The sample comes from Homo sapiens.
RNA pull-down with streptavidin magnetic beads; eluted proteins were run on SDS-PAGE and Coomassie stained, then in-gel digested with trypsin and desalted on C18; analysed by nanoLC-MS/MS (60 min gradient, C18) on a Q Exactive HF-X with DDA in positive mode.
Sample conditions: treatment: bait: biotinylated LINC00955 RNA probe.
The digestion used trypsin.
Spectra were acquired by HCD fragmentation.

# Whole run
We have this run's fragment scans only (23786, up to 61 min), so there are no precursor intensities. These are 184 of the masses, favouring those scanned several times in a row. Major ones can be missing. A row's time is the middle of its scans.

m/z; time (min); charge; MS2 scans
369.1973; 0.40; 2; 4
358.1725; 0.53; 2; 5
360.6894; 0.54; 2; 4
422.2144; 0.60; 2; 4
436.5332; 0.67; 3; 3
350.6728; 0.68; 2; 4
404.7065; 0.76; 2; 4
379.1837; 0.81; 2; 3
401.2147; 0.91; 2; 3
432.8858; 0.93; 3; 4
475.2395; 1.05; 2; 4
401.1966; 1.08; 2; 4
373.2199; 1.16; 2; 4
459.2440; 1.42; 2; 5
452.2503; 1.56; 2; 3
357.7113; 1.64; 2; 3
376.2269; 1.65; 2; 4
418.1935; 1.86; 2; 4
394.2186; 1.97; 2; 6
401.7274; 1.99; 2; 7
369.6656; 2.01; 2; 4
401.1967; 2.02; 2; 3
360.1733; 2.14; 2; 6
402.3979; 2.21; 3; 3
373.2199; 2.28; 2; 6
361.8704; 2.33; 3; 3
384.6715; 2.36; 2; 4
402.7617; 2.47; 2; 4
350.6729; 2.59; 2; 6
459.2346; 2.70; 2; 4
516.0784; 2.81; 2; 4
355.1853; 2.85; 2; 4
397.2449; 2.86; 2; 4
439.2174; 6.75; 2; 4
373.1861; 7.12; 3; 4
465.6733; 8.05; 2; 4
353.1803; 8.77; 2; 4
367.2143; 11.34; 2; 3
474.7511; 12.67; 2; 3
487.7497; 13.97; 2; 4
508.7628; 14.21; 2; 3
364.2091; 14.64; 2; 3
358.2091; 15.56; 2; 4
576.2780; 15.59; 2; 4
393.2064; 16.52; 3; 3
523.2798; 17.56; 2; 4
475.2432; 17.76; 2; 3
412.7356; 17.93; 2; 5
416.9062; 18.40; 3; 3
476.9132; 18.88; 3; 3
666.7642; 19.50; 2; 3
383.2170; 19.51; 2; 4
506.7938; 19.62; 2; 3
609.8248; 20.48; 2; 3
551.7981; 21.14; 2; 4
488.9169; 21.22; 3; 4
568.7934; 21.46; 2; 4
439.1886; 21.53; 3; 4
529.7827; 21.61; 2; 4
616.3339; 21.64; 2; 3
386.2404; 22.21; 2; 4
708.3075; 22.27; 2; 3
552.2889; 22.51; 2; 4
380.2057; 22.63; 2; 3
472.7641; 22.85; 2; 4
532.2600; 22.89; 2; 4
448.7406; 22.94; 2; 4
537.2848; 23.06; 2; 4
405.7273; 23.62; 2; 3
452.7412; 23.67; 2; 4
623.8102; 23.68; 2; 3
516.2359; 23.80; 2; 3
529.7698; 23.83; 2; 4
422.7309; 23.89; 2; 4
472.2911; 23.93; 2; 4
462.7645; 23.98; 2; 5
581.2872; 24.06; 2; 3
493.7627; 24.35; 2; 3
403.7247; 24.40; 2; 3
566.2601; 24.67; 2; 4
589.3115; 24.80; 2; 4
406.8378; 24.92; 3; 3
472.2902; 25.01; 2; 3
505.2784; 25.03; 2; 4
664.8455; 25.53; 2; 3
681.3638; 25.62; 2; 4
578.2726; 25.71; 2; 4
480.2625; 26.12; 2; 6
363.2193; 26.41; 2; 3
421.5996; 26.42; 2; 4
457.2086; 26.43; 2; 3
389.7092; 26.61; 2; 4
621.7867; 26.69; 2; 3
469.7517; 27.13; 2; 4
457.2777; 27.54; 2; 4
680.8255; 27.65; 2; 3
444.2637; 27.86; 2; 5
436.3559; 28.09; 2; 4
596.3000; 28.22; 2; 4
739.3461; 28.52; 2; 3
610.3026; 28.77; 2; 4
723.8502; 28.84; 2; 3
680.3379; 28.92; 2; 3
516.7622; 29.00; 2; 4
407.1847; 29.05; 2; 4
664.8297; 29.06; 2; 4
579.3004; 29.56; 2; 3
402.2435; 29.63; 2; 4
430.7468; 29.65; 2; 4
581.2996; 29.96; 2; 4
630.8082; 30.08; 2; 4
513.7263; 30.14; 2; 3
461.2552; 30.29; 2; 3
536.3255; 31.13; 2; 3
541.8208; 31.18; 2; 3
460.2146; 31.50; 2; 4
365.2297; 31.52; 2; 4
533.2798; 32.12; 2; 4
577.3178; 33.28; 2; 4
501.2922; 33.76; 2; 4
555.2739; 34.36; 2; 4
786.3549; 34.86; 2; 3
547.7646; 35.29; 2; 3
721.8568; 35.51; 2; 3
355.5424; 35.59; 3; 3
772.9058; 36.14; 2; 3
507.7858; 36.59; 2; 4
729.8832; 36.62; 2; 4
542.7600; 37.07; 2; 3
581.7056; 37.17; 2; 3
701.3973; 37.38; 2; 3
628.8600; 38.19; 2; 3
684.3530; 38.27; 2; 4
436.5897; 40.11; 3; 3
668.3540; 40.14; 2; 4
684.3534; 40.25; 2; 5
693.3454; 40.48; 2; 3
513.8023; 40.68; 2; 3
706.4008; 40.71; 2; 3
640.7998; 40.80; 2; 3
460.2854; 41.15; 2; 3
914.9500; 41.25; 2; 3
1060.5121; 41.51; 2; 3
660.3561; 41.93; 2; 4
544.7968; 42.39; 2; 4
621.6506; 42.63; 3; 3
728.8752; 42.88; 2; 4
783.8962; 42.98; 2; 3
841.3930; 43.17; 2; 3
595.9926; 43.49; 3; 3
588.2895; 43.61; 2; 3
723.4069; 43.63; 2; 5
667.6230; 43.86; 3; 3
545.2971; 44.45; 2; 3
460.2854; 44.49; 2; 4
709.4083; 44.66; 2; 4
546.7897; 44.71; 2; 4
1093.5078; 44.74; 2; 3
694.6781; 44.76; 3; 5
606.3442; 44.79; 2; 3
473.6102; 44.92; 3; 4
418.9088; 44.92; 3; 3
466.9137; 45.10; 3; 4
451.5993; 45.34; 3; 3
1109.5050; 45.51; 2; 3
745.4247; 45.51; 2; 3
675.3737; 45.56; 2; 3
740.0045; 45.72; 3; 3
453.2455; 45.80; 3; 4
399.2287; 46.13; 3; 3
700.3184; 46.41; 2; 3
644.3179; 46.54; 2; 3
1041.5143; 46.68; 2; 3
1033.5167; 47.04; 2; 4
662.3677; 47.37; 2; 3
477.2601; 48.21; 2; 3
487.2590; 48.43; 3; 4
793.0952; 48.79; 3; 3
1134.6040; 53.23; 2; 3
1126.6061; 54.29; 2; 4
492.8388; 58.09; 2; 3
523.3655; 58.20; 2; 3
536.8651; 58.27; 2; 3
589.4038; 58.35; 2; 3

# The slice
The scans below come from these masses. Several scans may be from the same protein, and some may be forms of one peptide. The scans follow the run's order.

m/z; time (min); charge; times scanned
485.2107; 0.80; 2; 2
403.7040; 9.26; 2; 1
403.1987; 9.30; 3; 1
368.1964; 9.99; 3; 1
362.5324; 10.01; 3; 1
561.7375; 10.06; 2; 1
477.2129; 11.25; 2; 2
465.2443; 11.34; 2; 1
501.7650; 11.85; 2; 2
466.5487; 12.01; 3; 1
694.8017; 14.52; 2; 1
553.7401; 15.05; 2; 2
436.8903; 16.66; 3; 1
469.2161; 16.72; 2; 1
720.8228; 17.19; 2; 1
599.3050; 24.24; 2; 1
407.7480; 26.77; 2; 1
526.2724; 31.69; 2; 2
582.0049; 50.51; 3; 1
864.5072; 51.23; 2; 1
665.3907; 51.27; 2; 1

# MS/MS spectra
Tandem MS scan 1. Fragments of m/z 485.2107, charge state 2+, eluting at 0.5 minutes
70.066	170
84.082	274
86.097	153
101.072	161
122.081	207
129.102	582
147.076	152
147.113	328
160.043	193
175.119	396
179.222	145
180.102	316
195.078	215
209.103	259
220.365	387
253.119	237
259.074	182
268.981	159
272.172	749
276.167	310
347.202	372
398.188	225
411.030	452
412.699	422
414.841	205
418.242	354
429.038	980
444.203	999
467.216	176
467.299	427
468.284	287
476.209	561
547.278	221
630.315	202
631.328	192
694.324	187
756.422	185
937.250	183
Labelled peaks: a1 at 101.072, y1 at 175.119, b2-NH3 at 259.074, y2 at 276.167, y3 at 347.202, y4 at 418.242, prec-H2O²⁺ at 476.209, y5 at 547.278, y6 at 694.324
Proposed peptides:
1. QM[+15.9949]M[+15.9949]EAATR (prob. 99%)

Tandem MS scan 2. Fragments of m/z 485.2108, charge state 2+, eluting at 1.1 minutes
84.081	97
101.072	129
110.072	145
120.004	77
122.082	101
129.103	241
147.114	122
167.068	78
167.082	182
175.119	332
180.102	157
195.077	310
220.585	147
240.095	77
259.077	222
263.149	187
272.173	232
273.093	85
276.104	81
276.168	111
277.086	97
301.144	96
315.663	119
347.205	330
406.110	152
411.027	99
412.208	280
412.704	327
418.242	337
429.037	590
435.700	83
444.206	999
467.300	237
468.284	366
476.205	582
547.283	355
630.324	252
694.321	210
The same precursor as scan 1. Recurring here: that scan's y1, y2, y3, y4, y5 and y6.
Labelled peaks: a1 at 101.072, y1 at 175.119, b2-NH3 at 259.077, b2 at 276.104, y2 at 276.168, y3 at 347.205, b3-NH3 at 406.110, y4 at 418.242, prec-H2O²⁺ at 476.205, y5 at 547.283, y6-CH4SO at 630.324, y6 at 694.321
Proposed peptides:
1. QM[+15.9949]M[+15.9949]EAATR (prob. 99%)

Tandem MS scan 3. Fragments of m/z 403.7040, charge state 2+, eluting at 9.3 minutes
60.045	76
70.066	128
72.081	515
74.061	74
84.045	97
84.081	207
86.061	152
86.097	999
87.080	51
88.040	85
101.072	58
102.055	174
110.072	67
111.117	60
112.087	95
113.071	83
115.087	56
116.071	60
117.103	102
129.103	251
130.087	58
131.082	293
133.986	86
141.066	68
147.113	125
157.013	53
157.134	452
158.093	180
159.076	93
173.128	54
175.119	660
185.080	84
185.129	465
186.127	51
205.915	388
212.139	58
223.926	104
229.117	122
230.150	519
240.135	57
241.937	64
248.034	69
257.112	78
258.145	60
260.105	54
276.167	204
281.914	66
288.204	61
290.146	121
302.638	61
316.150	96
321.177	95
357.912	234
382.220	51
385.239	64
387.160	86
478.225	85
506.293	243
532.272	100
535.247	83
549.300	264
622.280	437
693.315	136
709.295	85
Labelled peaks: immonium S at 60.045, immonium T at 74.061, immonium L/I at 86.097, immonium D at 88.040, immonium R-NH3 at 112.087, a2 at 157.134, y1-NH3 at 158.093, y1 at 175.119, b2 at 185.129, y2 at 290.146, y6-H2O²⁺ at 302.638, y4 at 478.225, y5 at 535.247, y6 at 622.280, y7 at 693.315
Proposed peptides:
1. LASGSTDR (prob. 99%)

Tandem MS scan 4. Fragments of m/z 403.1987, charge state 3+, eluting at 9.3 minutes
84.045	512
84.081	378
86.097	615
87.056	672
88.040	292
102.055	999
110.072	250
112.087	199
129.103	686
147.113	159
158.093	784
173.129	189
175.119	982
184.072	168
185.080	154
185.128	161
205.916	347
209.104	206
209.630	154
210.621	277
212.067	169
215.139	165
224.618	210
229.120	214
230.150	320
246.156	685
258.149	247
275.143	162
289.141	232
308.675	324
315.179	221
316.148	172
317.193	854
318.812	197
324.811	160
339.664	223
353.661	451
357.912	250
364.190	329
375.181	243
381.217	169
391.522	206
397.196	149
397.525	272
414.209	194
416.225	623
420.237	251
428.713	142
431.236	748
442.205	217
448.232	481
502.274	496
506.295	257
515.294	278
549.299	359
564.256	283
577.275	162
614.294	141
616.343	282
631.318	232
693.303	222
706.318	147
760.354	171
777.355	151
Labelled peaks: a1 at 84.045, immonium K-NH3 at 84.081, immonium N at 87.056, immonium E at 102.055, immonium H at 110.072, immonium R-NH3 at 112.087, y1-NH3 at 158.093, y1 at 175.119, internal AH at 209.104, b4²⁺ at 224.618, y2 at 246.156, b5²⁺ at 289.141, y3 at 317.193, b6²⁺ at 353.661, prec-H2O³⁺ at 397.196, prec-NH3³⁺ at 397.525, y4-NH3 at 414.209, a4 at 420.237, y4 at 431.236, b4 at 448.232, y5 at 502.274, b5 at 577.275, y6-NH3 at 614.294, y6 at 631.318, b6 at 706.318, y7 at 760.354, b7 at 777.355
Proposed peptides:
1. [-17.0265]-QKAHEEANAAR (prob. 99%)

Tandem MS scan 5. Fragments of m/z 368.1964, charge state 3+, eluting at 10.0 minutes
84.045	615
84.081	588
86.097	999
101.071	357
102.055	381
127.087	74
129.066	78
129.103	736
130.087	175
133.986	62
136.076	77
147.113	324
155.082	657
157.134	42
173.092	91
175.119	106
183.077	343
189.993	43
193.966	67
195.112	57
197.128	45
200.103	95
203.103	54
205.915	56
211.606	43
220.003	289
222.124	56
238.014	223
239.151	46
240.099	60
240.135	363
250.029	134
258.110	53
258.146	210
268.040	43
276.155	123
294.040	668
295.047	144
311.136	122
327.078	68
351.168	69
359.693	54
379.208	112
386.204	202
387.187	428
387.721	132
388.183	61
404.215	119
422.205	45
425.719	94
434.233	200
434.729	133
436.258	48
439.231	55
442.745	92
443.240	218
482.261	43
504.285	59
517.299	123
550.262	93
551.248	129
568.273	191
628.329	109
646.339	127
Labelled peaks: immonium E-H2O at 84.045, immonium K-NH3 at 84.081, immonium L/I at 86.097, immonium Q at 101.071, a1 at 102.055, y1-H2O at 129.103, y1-NH3 at 130.087, y1 at 147.113, a2 at 173.092, b2-H2O at 183.077, y2-H2O at 258.146, y2 at 276.155, b3-H2O at 311.136, y6-NH3²⁺ at 379.208, y3-H2O at 386.204, y3-NH3 at 387.187, y6²⁺ at 387.721, y3 at 404.215, b4-H2O at 439.231, y7-H2O²⁺ at 442.745, y7-NH3²⁺ at 443.240, y4 at 517.299, b5-H2O at 568.273, y5-H2O at 628.329, y5 at 646.339
Proposed peptides:
1. EAQKELQEK (prob. 99%)

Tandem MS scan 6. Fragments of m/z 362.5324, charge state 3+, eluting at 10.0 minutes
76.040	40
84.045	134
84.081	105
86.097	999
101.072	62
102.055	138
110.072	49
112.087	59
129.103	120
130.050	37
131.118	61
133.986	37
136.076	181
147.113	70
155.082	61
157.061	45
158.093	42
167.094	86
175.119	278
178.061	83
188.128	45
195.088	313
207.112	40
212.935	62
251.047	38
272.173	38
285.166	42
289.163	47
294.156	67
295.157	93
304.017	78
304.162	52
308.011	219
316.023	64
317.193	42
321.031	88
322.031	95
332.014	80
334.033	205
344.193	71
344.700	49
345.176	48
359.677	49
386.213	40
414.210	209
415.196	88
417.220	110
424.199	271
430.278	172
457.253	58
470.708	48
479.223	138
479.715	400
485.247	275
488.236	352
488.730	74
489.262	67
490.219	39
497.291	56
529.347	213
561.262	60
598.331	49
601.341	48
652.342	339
Labelled peaks: immonium E-H2O at 84.045, immonium L/I at 86.097, immonium Q at 101.072, immonium E at 102.055, immonium R-NH3 at 112.087, y1-NH3 at 158.093, y1 at 175.119, b2 at 285.166, y2 at 289.163, a3 at 386.213, b3 at 414.210, y3 at 417.220, a4 at 457.253, b4 at 485.247, b5 at 598.331, y5 at 601.341, b6-NH3 at 652.342
Proposed peptides:
1. RQEAIAQNR (prob. 99%)

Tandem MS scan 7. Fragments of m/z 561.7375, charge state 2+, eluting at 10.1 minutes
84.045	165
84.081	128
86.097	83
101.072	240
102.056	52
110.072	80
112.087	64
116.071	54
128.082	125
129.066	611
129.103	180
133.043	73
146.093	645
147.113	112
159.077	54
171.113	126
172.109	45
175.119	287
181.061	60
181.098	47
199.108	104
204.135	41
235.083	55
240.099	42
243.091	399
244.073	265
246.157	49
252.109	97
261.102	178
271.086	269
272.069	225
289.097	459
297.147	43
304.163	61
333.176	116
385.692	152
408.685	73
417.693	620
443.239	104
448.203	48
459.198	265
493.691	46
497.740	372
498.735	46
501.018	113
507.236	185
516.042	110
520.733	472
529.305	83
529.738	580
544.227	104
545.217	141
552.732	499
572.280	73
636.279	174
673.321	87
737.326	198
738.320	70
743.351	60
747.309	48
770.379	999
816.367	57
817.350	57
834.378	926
Labelled peaks: immonium E-H2O at 84.045, a1 at 101.072, immonium E at 102.056, immonium R-NH3 at 112.087, immonium C(cam) at 133.043, y1 at 175.119, y2 at 246.157, a2 at 261.102, b2-H2O at 271.086, b2-NH3 at 272.069, b2 at 289.097, y7-CH4SO²⁺ at 385.692, y7-H2O²⁺ at 408.685, y7²⁺ at 417.693, y4-CH4SO at 443.239, y4 at 507.236, prec-CH4SO²⁺ at 529.738, prec-H2O²⁺ at 552.732, y5-CH4SO at 572.280, y5 at 636.279, y6 at 737.326, y7-CH4SO at 770.379, y7-H2O at 816.367, y7-NH3 at 817.350, y7 at 834.378
Proposed peptides:
1. QC[+57.0215]PTENM[+15.9949]AR (prob. 99%)

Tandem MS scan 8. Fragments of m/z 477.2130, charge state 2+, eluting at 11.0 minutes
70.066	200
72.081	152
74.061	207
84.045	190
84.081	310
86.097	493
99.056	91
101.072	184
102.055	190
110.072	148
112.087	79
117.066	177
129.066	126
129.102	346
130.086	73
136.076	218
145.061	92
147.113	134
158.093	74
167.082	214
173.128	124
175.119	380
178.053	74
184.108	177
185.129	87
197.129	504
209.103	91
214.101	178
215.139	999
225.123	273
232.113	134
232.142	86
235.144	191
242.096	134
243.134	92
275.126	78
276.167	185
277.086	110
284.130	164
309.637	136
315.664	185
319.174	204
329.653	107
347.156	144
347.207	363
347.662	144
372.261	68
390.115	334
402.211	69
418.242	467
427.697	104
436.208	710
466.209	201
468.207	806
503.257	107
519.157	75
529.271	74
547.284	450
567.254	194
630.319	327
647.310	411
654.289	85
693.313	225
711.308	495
Relative to scan 1, the neutral mass is about 16.00 Da lighter. Recurring here: that scan's y1, y2, y3, y4 and y5.
Labelled peaks: immonium T at 74.061, immonium E-H2O at 84.045, a1 at 101.072, immonium E at 102.055, immonium R-NH3 at 112.087, y1-NH3 at 158.093, y1 at 175.119, a2 at 232.113, b2-H2O at 242.096, y2 at 276.167, y6-CH4SO²⁺ at 315.664, y3 at 347.207, y6²⁺ at 347.662, b3-NH3 at 390.115, y4 at 418.242, prec-H2O²⁺ at 468.207, b4-NH3 at 519.157, y5-H2O at 529.271, y5 at 547.284, y6-CH4SO at 630.319
Proposed peptides:
1. QMM[+15.9949]EAATR (prob. 98%)

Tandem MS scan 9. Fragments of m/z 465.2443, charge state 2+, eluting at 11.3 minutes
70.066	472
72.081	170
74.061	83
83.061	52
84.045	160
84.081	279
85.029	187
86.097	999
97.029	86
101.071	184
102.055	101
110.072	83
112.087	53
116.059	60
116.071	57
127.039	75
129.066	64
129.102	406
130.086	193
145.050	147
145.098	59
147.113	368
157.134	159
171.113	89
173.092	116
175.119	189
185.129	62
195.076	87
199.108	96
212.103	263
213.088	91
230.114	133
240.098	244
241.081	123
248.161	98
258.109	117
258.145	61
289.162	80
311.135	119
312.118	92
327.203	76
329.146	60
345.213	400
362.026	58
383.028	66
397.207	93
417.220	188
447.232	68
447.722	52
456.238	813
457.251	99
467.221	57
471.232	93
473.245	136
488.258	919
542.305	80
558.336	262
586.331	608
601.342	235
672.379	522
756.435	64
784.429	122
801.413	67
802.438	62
Compared with scan 6, this peptide measures about 156.10 Da lighter. Recurring here: that scan's y1, y2, y3 and y5. Moved by the same mass: that scan's b3 to 258.109 (b2 here), b4 to 329.146 (b3 here).
Labelled peaks: immonium E-H2O at 84.045, immonium L/I at 86.097, a1 at 101.071, immonium E at 102.055, immonium R-NH3 at 112.087, internal AI-CO at 157.134, y1 at 175.119, internal AI at 185.129, a2 at 230.114, b2-H2O at 240.098, b2-NH3 at 241.081, b2 at 258.109, y2 at 289.162, b3-H2O at 311.135, b3-NH3 at 312.118, b3 at 329.146, y3 at 417.220, prec-H2O²⁺ at 456.238, y4-NH3 at 471.232, y4 at 488.258, y5 at 601.342, y6 at 672.379
Proposed peptides:
1. QEAIAQNR (prob. 99%)

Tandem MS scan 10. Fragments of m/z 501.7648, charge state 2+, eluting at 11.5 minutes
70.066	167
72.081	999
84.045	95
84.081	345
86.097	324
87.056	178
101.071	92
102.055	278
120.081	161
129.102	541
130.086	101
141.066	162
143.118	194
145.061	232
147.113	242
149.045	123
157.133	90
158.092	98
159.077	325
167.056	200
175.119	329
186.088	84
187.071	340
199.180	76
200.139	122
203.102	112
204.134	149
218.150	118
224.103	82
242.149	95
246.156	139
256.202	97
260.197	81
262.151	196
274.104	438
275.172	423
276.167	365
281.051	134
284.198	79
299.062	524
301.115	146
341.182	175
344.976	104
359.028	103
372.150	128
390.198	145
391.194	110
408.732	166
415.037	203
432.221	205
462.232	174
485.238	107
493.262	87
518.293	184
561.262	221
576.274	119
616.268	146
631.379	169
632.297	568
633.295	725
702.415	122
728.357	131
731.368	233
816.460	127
Labelled peaks: immonium E-H2O at 84.045, immonium K-NH3 at 84.081, immonium L/I at 86.097, immonium N at 87.056, immonium E at 102.055, y1-H2O at 129.102, y1-NH3 at 130.086, y1 at 147.113, a2 at 159.077, b2 at 187.071, y2-H2O at 200.139, y2 at 218.150, b3 at 301.115, b4 at 372.150, y3 at 390.198, y7²⁺ at 408.732, b5 at 485.238, y4 at 518.293, y5 at 631.379, y6 at 702.415, y7 at 816.460
Proposed peptides:
1. GENALKD[+57.0215]AK (prob. 60%)

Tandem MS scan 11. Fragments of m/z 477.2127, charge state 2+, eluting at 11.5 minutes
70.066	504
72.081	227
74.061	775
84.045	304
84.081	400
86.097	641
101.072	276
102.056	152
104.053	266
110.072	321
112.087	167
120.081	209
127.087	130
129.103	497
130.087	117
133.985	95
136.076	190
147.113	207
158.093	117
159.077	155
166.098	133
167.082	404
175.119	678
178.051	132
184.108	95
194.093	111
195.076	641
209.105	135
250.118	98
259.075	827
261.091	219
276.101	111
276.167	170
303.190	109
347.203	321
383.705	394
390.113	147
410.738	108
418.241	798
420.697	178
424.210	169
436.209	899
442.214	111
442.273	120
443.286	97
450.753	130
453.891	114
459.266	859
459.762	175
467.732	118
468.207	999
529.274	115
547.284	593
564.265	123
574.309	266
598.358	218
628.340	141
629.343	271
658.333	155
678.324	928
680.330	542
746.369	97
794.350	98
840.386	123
Same precursor as scan 8. A modification may sit on another residue here, which would move the fragments between the two sites. Shared peaks include that scan's y1, y2, y3, y4 and y5.
Labelled peaks: immonium T at 74.061, immonium E-H2O at 84.045, a1 at 101.072, immonium E at 102.056, immonium M at 104.053, immonium R-NH3 at 112.087, y1-NH3 at 158.093, y1 at 175.119, b2-NH3 at 259.075, b2 at 276.101, y2 at 276.167, y3 at 347.203, b3-NH3 at 390.113, y4 at 418.241, prec-H2O²⁺ at 468.207, y5-H2O at 529.274, y5 at 547.284, y6 at 678.324
Proposed peptides:
1. QM[+15.9949]MEAATR (prob. 99%)

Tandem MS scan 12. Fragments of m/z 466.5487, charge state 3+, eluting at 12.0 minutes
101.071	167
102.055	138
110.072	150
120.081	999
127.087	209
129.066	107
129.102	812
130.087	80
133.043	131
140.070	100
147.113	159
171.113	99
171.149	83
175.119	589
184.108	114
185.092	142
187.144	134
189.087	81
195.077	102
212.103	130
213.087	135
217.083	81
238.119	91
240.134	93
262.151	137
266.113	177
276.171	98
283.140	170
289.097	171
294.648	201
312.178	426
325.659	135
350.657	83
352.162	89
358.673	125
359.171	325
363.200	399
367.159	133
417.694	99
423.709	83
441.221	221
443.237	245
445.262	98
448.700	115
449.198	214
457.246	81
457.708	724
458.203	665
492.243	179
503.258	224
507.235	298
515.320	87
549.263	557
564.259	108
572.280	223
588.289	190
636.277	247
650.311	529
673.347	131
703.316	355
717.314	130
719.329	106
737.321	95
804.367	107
Compared with scan 7, the neutral mass is about 275.16 Da heavier. The peaks in common include that scan's y1, y4, y5, y6 and y7²⁺. Shifted by that mass: scan 7's b2 to 564.259 (b4 here).
Labelled peaks: immonium Q at 101.071, immonium E at 102.055, immonium F at 120.081, immonium C(cam) at 133.043, y1 at 175.119, b2 at 276.171, y7²⁺ at 417.694, y4-CH4SO at 443.237, y4 at 507.235, b4 at 564.259, y5-CH4SO at 572.280, y5 at 636.277, y6 at 737.321
Proposed peptides:
1. FKQC[+57.0215]PTENM[+15.9949]AR (prob. 99%)
Likely interfering peptide: QTDFEHR (2+), giving y2 at 312.178, y3 at 441.221, y4 at 588.289, y5 at 703.316, y6 at 804.367

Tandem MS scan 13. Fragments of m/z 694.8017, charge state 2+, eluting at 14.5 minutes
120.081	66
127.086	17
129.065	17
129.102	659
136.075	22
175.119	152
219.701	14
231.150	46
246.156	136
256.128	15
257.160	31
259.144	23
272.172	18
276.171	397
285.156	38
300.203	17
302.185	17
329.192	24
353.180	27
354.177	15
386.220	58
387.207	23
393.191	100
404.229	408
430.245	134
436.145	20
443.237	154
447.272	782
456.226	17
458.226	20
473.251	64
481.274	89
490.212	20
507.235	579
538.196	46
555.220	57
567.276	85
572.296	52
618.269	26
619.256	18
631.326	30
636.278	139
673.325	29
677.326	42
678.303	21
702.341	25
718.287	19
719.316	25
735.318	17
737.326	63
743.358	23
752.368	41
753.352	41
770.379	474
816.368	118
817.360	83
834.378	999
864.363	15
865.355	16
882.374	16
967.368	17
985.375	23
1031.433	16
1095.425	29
Compared with scan 12, this peptide measures about 9.04 Da lighter. Recurring here: scan 12's b2, y1, y4, y5 and y6. Shifted by that mass: scan 12's b4 to 555.220.
Labelled peaks: immonium F at 120.081, y1 at 175.119, y2 at 246.156, internal KQ at 257.160, b2-NH3 at 259.144, b2 at 276.171, y3-CH4SO at 329.192, b3-H2O at 386.220, b3-NH3 at 387.207, y3 at 393.191, b3 at 404.229, y4-CH4SO at 443.237, y4-NH3 at 490.212, y4 at 507.235, b4-NH3 at 538.196, b4 at 555.220, y5-H2O at 618.269, y5-NH3 at 619.256, y5 at 636.278, y6-CH4SO at 673.325, y6-H2O at 719.316, b6-H2O at 735.318, y6 at 737.326, y7-CH4SO at 770.379, y7-H2O at 816.368, y7 at 834.378, b7-H2O at 864.363, b7 at 882.374, y8-H2O at 967.368, y8 at 985.375, y9-H2O at 1095.425
Proposed peptides:
1. FKQC[+47.9847]PTENM[+15.9949]AR (prob. 90%)

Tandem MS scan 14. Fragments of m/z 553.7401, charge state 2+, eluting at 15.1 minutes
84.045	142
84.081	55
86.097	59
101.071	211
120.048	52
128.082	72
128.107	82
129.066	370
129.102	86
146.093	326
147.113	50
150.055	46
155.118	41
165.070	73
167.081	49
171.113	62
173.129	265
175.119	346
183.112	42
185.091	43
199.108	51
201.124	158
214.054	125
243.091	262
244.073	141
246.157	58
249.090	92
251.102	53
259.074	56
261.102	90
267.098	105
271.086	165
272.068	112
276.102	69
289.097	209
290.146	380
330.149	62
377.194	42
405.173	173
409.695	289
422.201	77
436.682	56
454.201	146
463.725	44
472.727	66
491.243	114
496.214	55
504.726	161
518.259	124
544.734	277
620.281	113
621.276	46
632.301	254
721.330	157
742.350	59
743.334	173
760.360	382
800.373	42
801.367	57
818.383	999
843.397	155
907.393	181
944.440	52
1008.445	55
Compared with scan 7, this peptide measures about 15.99 Da lighter. Shared peaks include that scan's b2, y1 and y2. Shifted by that mass, divided by the ion's charge: scan 7's y4 to 491.243, y5 to 620.281, y6 to 721.330, y7 to 818.383, y7²⁺ to 409.695.
Labelled peaks: immonium E-H2O at 84.045, a1 at 101.071, y1 at 175.119, y2 at 246.157, a2 at 261.102, b2-H2O at 271.086, b2-NH3 at 272.068, b2 at 289.097, y3 at 377.194, y7²⁺ at 409.695, y4 at 491.243, prec-H2O²⁺ at 544.734, y5 at 620.281, y6 at 721.330, y7-H2O at 800.373, y7 at 818.383
Proposed peptides:
1. QC[+57.0215]PTENMAR (prob. 99%)

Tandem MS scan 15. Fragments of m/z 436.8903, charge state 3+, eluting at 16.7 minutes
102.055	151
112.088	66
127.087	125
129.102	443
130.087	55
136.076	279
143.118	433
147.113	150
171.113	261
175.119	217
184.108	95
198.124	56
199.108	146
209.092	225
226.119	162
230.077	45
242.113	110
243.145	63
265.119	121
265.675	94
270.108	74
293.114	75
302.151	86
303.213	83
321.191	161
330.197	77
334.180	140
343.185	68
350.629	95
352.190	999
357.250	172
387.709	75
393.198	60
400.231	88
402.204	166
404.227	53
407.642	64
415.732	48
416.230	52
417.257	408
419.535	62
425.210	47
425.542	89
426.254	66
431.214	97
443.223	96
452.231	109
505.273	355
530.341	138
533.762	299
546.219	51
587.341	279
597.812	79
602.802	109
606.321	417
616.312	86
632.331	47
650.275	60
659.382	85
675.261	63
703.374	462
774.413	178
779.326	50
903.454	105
Labelled peaks: immonium E at 102.055, immonium R-NH3 at 112.088, immonium Y at 136.076, y1 at 175.119, b2-NH3 at 226.119, b2 at 243.145, y4²⁺ at 265.675, y2 at 303.213, y5-H2O²⁺ at 321.191, y5²⁺ at 330.197, y6²⁺ at 387.709, y3-NH3 at 400.231, y3 at 417.257, prec-NH3³⁺ at 431.214, y7-H2O²⁺ at 443.223, y7²⁺ at 452.231, y4 at 530.341, y8²⁺ at 533.762, y9²⁺ at 597.812, b5 at 650.275, y5 at 659.382, y6 at 774.413, b6 at 779.326, y7 at 903.454
Proposed peptides:
1. NKYEDEINKR (prob. 99%)

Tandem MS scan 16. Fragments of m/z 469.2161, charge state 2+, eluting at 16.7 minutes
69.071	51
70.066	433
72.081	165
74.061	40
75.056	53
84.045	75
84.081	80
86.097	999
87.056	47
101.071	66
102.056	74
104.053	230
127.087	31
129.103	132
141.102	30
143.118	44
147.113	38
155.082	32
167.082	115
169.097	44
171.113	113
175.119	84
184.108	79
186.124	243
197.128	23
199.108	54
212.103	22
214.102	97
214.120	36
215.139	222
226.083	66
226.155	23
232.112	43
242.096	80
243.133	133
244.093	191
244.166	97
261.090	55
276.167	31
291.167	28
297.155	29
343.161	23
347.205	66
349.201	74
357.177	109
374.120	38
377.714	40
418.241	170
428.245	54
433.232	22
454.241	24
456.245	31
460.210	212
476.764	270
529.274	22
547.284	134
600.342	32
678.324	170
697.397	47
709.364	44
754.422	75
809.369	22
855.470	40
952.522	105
Relative to scan 11, this peptide measures about 15.99 Da lighter. Shared peaks include that scan's y1, y2, y3, y4, y5 and y6.
Labelled peaks: immonium T at 74.061, immonium E-H2O at 84.045, a1 at 101.071, immonium E at 102.056, immonium M at 104.053, y1 at 175.119, a2 at 232.112, b2-H2O at 242.096, y2 at 276.167, y3 at 347.205, b3-NH3 at 374.120, y4 at 418.241, prec-H2O²⁺ at 460.210, y5-H2O at 529.274, y5 at 547.284, y6 at 678.324, y7 at 809.369
Proposed peptides:
1. QMMEAATR (prob. 99%)
Likely interfering peptide: IENVPTGPNNKPK (3+), giving y1 at 147.113, b2 at 243.133, y2 at 244.166, b3 at 357.177, b4 at 456.245, y6 at 697.397, y7 at 754.422, y8 at 855.470, y9 at 952.522

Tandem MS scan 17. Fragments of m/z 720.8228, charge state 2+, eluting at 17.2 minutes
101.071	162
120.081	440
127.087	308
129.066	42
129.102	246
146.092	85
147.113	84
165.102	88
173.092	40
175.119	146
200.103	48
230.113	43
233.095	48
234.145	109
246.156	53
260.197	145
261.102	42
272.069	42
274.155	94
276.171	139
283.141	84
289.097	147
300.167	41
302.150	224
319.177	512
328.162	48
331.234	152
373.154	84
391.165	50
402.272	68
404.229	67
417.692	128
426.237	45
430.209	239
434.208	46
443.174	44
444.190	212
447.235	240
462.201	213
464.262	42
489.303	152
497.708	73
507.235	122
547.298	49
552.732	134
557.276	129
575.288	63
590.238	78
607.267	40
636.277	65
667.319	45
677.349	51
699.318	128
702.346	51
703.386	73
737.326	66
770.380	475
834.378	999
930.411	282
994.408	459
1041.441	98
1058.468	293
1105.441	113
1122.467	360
Compared with scan 12, the neutral mass is about 43.01 Da heavier. Recurring here: that scan's y1, y4, y5, y6 and y7²⁺. Shifted by that mass: scan 12's b2 to 319.177, b4 to 607.267.
Labelled peaks: immonium Q at 101.071, immonium F at 120.081, y1 at 175.119, y2 at 246.156, internal QC[+57.0215]-CO at 261.102, internal QC[+57.0215] at 289.097, internal K[+43.0058]Q at 300.167, b2-NH3 at 302.150, b2 at 319.177, y7²⁺ at 417.692, b3-NH3 at 430.209, b3 at 447.235, y8²⁺ at 497.708, y4 at 507.235, y9-H2O²⁺ at 552.732, b4-NH3 at 590.238, b4 at 607.267, y5 at 636.277, y6 at 737.326, y7-CH4SO at 770.380, y7 at 834.378, y8-CH4SO at 930.411, y8 at 994.408, y9-CH4SO at 1058.468, y9-NH3 at 1105.441, y9 at 1122.467
Proposed peptides:
1. FK[+43.0058]QC[+57.0215]PTENM[+15.9949]AR (prob. 70%)
2. [+43.0058]-FKQC[+57.0215]PTENM[+15.9949]AR (prob. 20%)
Positional isomers that this scan does not fully resolve.

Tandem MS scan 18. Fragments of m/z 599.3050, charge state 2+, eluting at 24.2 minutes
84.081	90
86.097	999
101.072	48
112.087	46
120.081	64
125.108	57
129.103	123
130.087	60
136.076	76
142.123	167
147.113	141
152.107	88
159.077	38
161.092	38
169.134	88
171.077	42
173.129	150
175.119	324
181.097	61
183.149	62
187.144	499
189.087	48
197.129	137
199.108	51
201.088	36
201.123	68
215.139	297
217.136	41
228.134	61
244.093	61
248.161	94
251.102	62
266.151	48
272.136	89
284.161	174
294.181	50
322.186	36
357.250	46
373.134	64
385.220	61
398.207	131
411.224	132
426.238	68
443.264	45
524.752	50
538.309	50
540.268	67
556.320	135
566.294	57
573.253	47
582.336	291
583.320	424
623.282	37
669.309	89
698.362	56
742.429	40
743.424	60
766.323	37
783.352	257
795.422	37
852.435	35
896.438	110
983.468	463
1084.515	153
Labelled peaks: immonium K-NH3 at 84.081, immonium L/I at 86.097, y1-H2O at 129.103, y1-NH3 at 130.087, immonium Y at 136.076, y1 at 147.113, internal TS-CO at 161.092, internal TS-H2O at 171.077, internal SL-CO at 173.129, a2 at 187.144, internal TS at 189.087, b2-H2O at 197.129, internal SL at 201.123, b2 at 215.139, internal LN at 228.134, internal NE at 244.093, y2 at 248.161, b3-H2O at 284.161, internal NEE at 373.134, y3 at 411.224, y4 at 540.268, y5 at 669.309, y6-NH3 at 766.323, y6 at 783.352, y7 at 896.438, y8 at 983.468, y9 at 1084.515
Proposed peptides:
1. LTSLNEEYTK (prob. 99%)

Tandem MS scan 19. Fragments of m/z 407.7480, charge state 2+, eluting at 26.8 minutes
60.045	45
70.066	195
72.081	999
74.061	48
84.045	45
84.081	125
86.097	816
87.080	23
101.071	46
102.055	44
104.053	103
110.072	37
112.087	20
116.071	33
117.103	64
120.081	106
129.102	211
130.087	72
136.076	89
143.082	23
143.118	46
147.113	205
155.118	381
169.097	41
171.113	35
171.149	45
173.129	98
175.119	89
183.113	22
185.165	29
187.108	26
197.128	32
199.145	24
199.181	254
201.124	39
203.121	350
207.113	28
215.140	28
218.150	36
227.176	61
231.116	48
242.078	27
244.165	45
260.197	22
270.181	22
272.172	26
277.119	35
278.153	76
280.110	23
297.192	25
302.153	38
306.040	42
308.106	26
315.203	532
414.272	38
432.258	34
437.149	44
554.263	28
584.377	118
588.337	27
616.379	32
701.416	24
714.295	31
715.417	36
Labelled peaks: immonium P at 70.066, immonium V at 72.081, immonium K-NH3 at 84.081, immonium L/I at 86.097, immonium M at 104.053, y1-H2O at 129.102, y1-NH3 at 130.087, internal GL-CO at 143.118, y1 at 147.113, internal PA at 169.097, internal GL at 171.113, internal VP at 197.128, y2-NH3 at 201.124, a2 at 203.121, y2 at 218.150, b2 at 231.116, internal GLV at 270.181, y3-H2O at 297.192, internal MGL at 302.153, y3 at 315.203, y4 at 414.272, y6 at 584.377, y7 at 715.417
Proposed peptides:
1. VMGLVPAK (prob. 99%)

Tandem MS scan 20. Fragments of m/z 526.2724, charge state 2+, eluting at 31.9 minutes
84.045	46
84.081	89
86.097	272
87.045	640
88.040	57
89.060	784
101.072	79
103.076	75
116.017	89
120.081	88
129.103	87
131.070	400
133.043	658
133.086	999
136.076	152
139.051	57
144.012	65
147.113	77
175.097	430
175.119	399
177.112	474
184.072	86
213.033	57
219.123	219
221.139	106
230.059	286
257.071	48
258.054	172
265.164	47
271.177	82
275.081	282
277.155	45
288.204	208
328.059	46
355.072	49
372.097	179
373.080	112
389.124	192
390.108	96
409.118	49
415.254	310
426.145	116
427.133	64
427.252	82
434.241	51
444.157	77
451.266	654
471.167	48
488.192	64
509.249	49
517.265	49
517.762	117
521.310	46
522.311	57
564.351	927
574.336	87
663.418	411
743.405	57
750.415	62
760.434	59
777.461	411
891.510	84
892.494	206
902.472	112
Labelled peaks: immonium L/I at 86.097, a1 at 133.043, immonium Y at 136.076, y1 at 175.119, b2-H2O at 257.071, b2-NH3 at 258.054, y2-NH3 at 271.177, b2 at 275.081, internal LY at 277.155, y2 at 288.204, b3-NH3 at 372.097, b3 at 389.124, y3-NH3 at 434.241, y3 at 451.266, b4-NH3 at 471.167, b4 at 488.192, prec-H2O²⁺ at 517.265, prec-NH3²⁺ at 517.762, y4 at 564.351, y5 at 663.418, y6-NH3 at 760.434, y6 at 777.461, y7 at 891.510
Proposed peptides:
1. C[+57.0215]NNVLYIR (prob. 99%)

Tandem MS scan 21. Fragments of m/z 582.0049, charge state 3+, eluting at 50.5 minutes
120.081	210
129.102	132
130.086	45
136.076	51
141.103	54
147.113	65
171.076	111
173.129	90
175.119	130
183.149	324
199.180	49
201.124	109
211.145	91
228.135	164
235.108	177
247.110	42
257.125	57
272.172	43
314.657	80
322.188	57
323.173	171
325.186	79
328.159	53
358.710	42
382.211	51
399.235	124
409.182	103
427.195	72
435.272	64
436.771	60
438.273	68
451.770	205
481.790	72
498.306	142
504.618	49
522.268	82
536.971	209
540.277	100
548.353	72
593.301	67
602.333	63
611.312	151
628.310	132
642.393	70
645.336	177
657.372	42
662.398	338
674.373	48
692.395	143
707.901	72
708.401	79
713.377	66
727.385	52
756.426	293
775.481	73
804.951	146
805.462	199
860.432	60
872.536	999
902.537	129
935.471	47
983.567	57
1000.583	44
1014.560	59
Labelled peaks: immonium F at 120.081, y1 at 175.119, internal PI-CO at 183.149, internal PI at 211.145, b2 at 228.135, internal VM[+15.9949] at 247.110, b5-NH3²⁺ at 314.657, y2 at 322.188, b5²⁺ at 323.173, internal VQP at 325.186, b3-NH3 at 382.211, b3 at 399.235, y3 at 435.272, y7²⁺ at 436.771, internal VQPI at 438.273, b4 at 498.306, y4 at 548.353, b5-NH3 at 628.310, b5 at 645.336, y5 at 662.398, b6-NH3 at 727.385, y6 at 775.481, y7 at 872.536, y8-NH3 at 983.567, y8 at 1000.583
Proposed peptides:
1. VQK[+43.0058]VM[+15.9949]VQPINLIFR (prob. 85%)
2. [+43.0058]-VQKVM[+15.9949]VQPINLIFR (prob. 5%)
Positional isomers that this scan does not fully resolve.

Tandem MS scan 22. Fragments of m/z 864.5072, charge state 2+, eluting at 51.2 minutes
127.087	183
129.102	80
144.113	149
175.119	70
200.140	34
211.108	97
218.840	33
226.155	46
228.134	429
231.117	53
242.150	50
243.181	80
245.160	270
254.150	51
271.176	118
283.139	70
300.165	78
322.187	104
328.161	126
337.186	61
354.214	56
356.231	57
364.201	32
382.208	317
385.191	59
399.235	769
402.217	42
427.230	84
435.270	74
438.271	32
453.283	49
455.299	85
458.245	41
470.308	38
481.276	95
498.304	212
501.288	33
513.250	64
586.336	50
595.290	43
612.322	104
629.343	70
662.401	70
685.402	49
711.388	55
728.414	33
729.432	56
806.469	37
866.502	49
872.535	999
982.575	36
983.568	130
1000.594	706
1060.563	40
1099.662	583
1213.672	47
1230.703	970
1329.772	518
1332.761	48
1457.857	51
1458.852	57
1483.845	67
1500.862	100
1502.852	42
Compared with scan 21, this peptide measures about 15.99 Da lighter. Recurring here: that scan's b3, b4, y1, y2, y3, y5, y7 and y8. Moved by the same mass: that scan's b5 to 629.343.
Labelled peaks: y1 at 175.119, a2 at 200.140, b2-NH3 at 211.108, b2 at 228.134, internal VM at 231.117, internal K[+43.0058]V-CO at 243.181, internal K[+43.0058]V at 271.176, internal QK[+43.0058] at 300.165, y2 at 322.187, b3-NH3 at 382.208, b3 at 399.235, internal K[+43.0058]VM at 402.217, y3 at 435.270, internal VQPI at 438.271, internal VMVQ at 458.245, a4 at 470.308, b4-NH3 at 481.276, b4 at 498.304, internal K[+43.0058]VMV at 501.288, b5-NH3 at 612.322, b5 at 629.343, y5 at 662.401, b6-NH3 at 711.388, b6 at 728.414, y7 at 872.535, y8-NH3 at 983.568, y8 at 1000.594, y9 at 1099.662, y10-NH3 at 1213.672, y10 at 1230.703, y11 at 1329.772, y12-NH3 at 1483.845, y12 at 1500.862
Proposed peptides:
1. VQK[+43.0058]VMVQPINLIFR (prob. 90%)

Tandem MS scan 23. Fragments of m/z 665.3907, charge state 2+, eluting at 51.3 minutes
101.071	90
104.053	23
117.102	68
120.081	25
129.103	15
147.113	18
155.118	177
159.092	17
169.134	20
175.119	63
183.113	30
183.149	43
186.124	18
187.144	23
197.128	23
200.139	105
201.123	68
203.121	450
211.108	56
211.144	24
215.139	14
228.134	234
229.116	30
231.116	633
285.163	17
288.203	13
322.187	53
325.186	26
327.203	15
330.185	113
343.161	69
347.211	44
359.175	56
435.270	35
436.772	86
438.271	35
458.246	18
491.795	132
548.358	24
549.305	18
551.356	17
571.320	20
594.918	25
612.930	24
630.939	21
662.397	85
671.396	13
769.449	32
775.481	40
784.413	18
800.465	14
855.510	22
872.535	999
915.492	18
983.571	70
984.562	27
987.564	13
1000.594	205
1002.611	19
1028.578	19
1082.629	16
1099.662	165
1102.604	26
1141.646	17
Relative to scan 22, the neutral mass is about 398.23 Da lighter. Recurring here: that scan's y1, y2, y3, y5, y7, y8 and y9. Moved by the same mass: scan 22's b5 to 231.116 (b2 here), b6 to 330.185 (b3 here).
Labelled peaks: immonium Q at 101.071, immonium M at 104.053, immonium F at 120.081, y1 at 175.119, internal PI-CO at 183.149, internal VQ-CO at 200.139, a2 at 203.121, internal PI at 211.144, internal VQ at 228.134, b2 at 231.116, y2 at 322.187, internal VQP at 325.186, b3 at 330.185, internal MVQ at 359.175, y3 at 435.270, y7²⁺ at 436.772, internal VQPI at 438.271, b4 at 458.246, y4 at 548.358, internal PINLI at 551.356, y5 at 662.397, y6 at 775.481, y7-NH3 at 855.510, y7 at 872.535, y8-NH3 at 983.571, y8 at 1000.594, y9-NH3 at 1082.629, y9 at 1099.662
Proposed peptides:
1. VMVQPINLIFR (prob. 99%)

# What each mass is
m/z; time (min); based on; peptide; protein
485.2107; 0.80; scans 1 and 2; QM[+15.9949]M[+15.9949]EAATR; PRPF3
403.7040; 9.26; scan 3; LASGSTDR; WDR12
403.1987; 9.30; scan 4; [-17.0265]-QKAHEEANAAR; PRPF3
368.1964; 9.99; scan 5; EAQKELQEK; PRPF3
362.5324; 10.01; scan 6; RQEAIAQNR; PRPF8
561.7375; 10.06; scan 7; QC[+57.0215]PTENM[+15.9949]AR; PRPF3
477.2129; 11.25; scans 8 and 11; QM[+15.9949]MEAATR; PRPF3
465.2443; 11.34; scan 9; QEAIAQNR; PRPF8
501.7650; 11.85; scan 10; GENALKD[+57.0215]AK (uncertain); KRT1 (or a close relative), a contaminant, if the peptide is right
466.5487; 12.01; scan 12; FKQC[+57.0215]PTENM[+15.9949]AR; PRPF3
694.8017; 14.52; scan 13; FKQC[+47.9847]PTENM[+15.9949]AR; PRPF3
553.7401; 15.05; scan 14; QC[+57.0215]PTENMAR; PRPF3
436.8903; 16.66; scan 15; NKYEDEINKR; KRT1 (or a close relative), a contaminant
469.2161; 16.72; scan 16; QMMEAATR; PRPF3
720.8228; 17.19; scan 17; FK[+43.0058]QC[+57.0215]PTENM[+15.9949]AR (site uncertain); PRPF3
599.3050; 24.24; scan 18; LTSLNEEYTK; MSH2
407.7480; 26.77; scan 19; VMGLVPAK; FASN
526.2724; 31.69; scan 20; C[+57.0215]NNVLYIR; SNRPF
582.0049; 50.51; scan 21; VQK[+43.0058]VM[+15.9949]VQPINLIFR (site uncertain); SNRPE
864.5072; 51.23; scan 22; VQK[+43.0058]VMVQPINLIFR; SNRPE
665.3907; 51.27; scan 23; VMVQPINLIFR; SNRPE

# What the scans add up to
- Scans 1, 2, 4, 5, 7, 8, 11, 12, 13, 14, 16 and 17: 5 peptides of U4/U6 small nuclear ribonucleoprotein Prp3 (PRPF3, O43395). These scans cover residues 144-151, 455-463, 508-518 and 648-658 of its 683 residues.
- Scans 6 and 9: 2 peptides of Pre-mRNA-processing-splicing factor 8 (PRPF8, Q6P2Q9). These scans cover residues 1393-1401 of its 2335 residues.
- Scans 21, 22 and 23: 2 peptides of Small nuclear ribonucleoprotein E (SNRPE, P62304). These scans cover residues 10-23 of its 92 residues.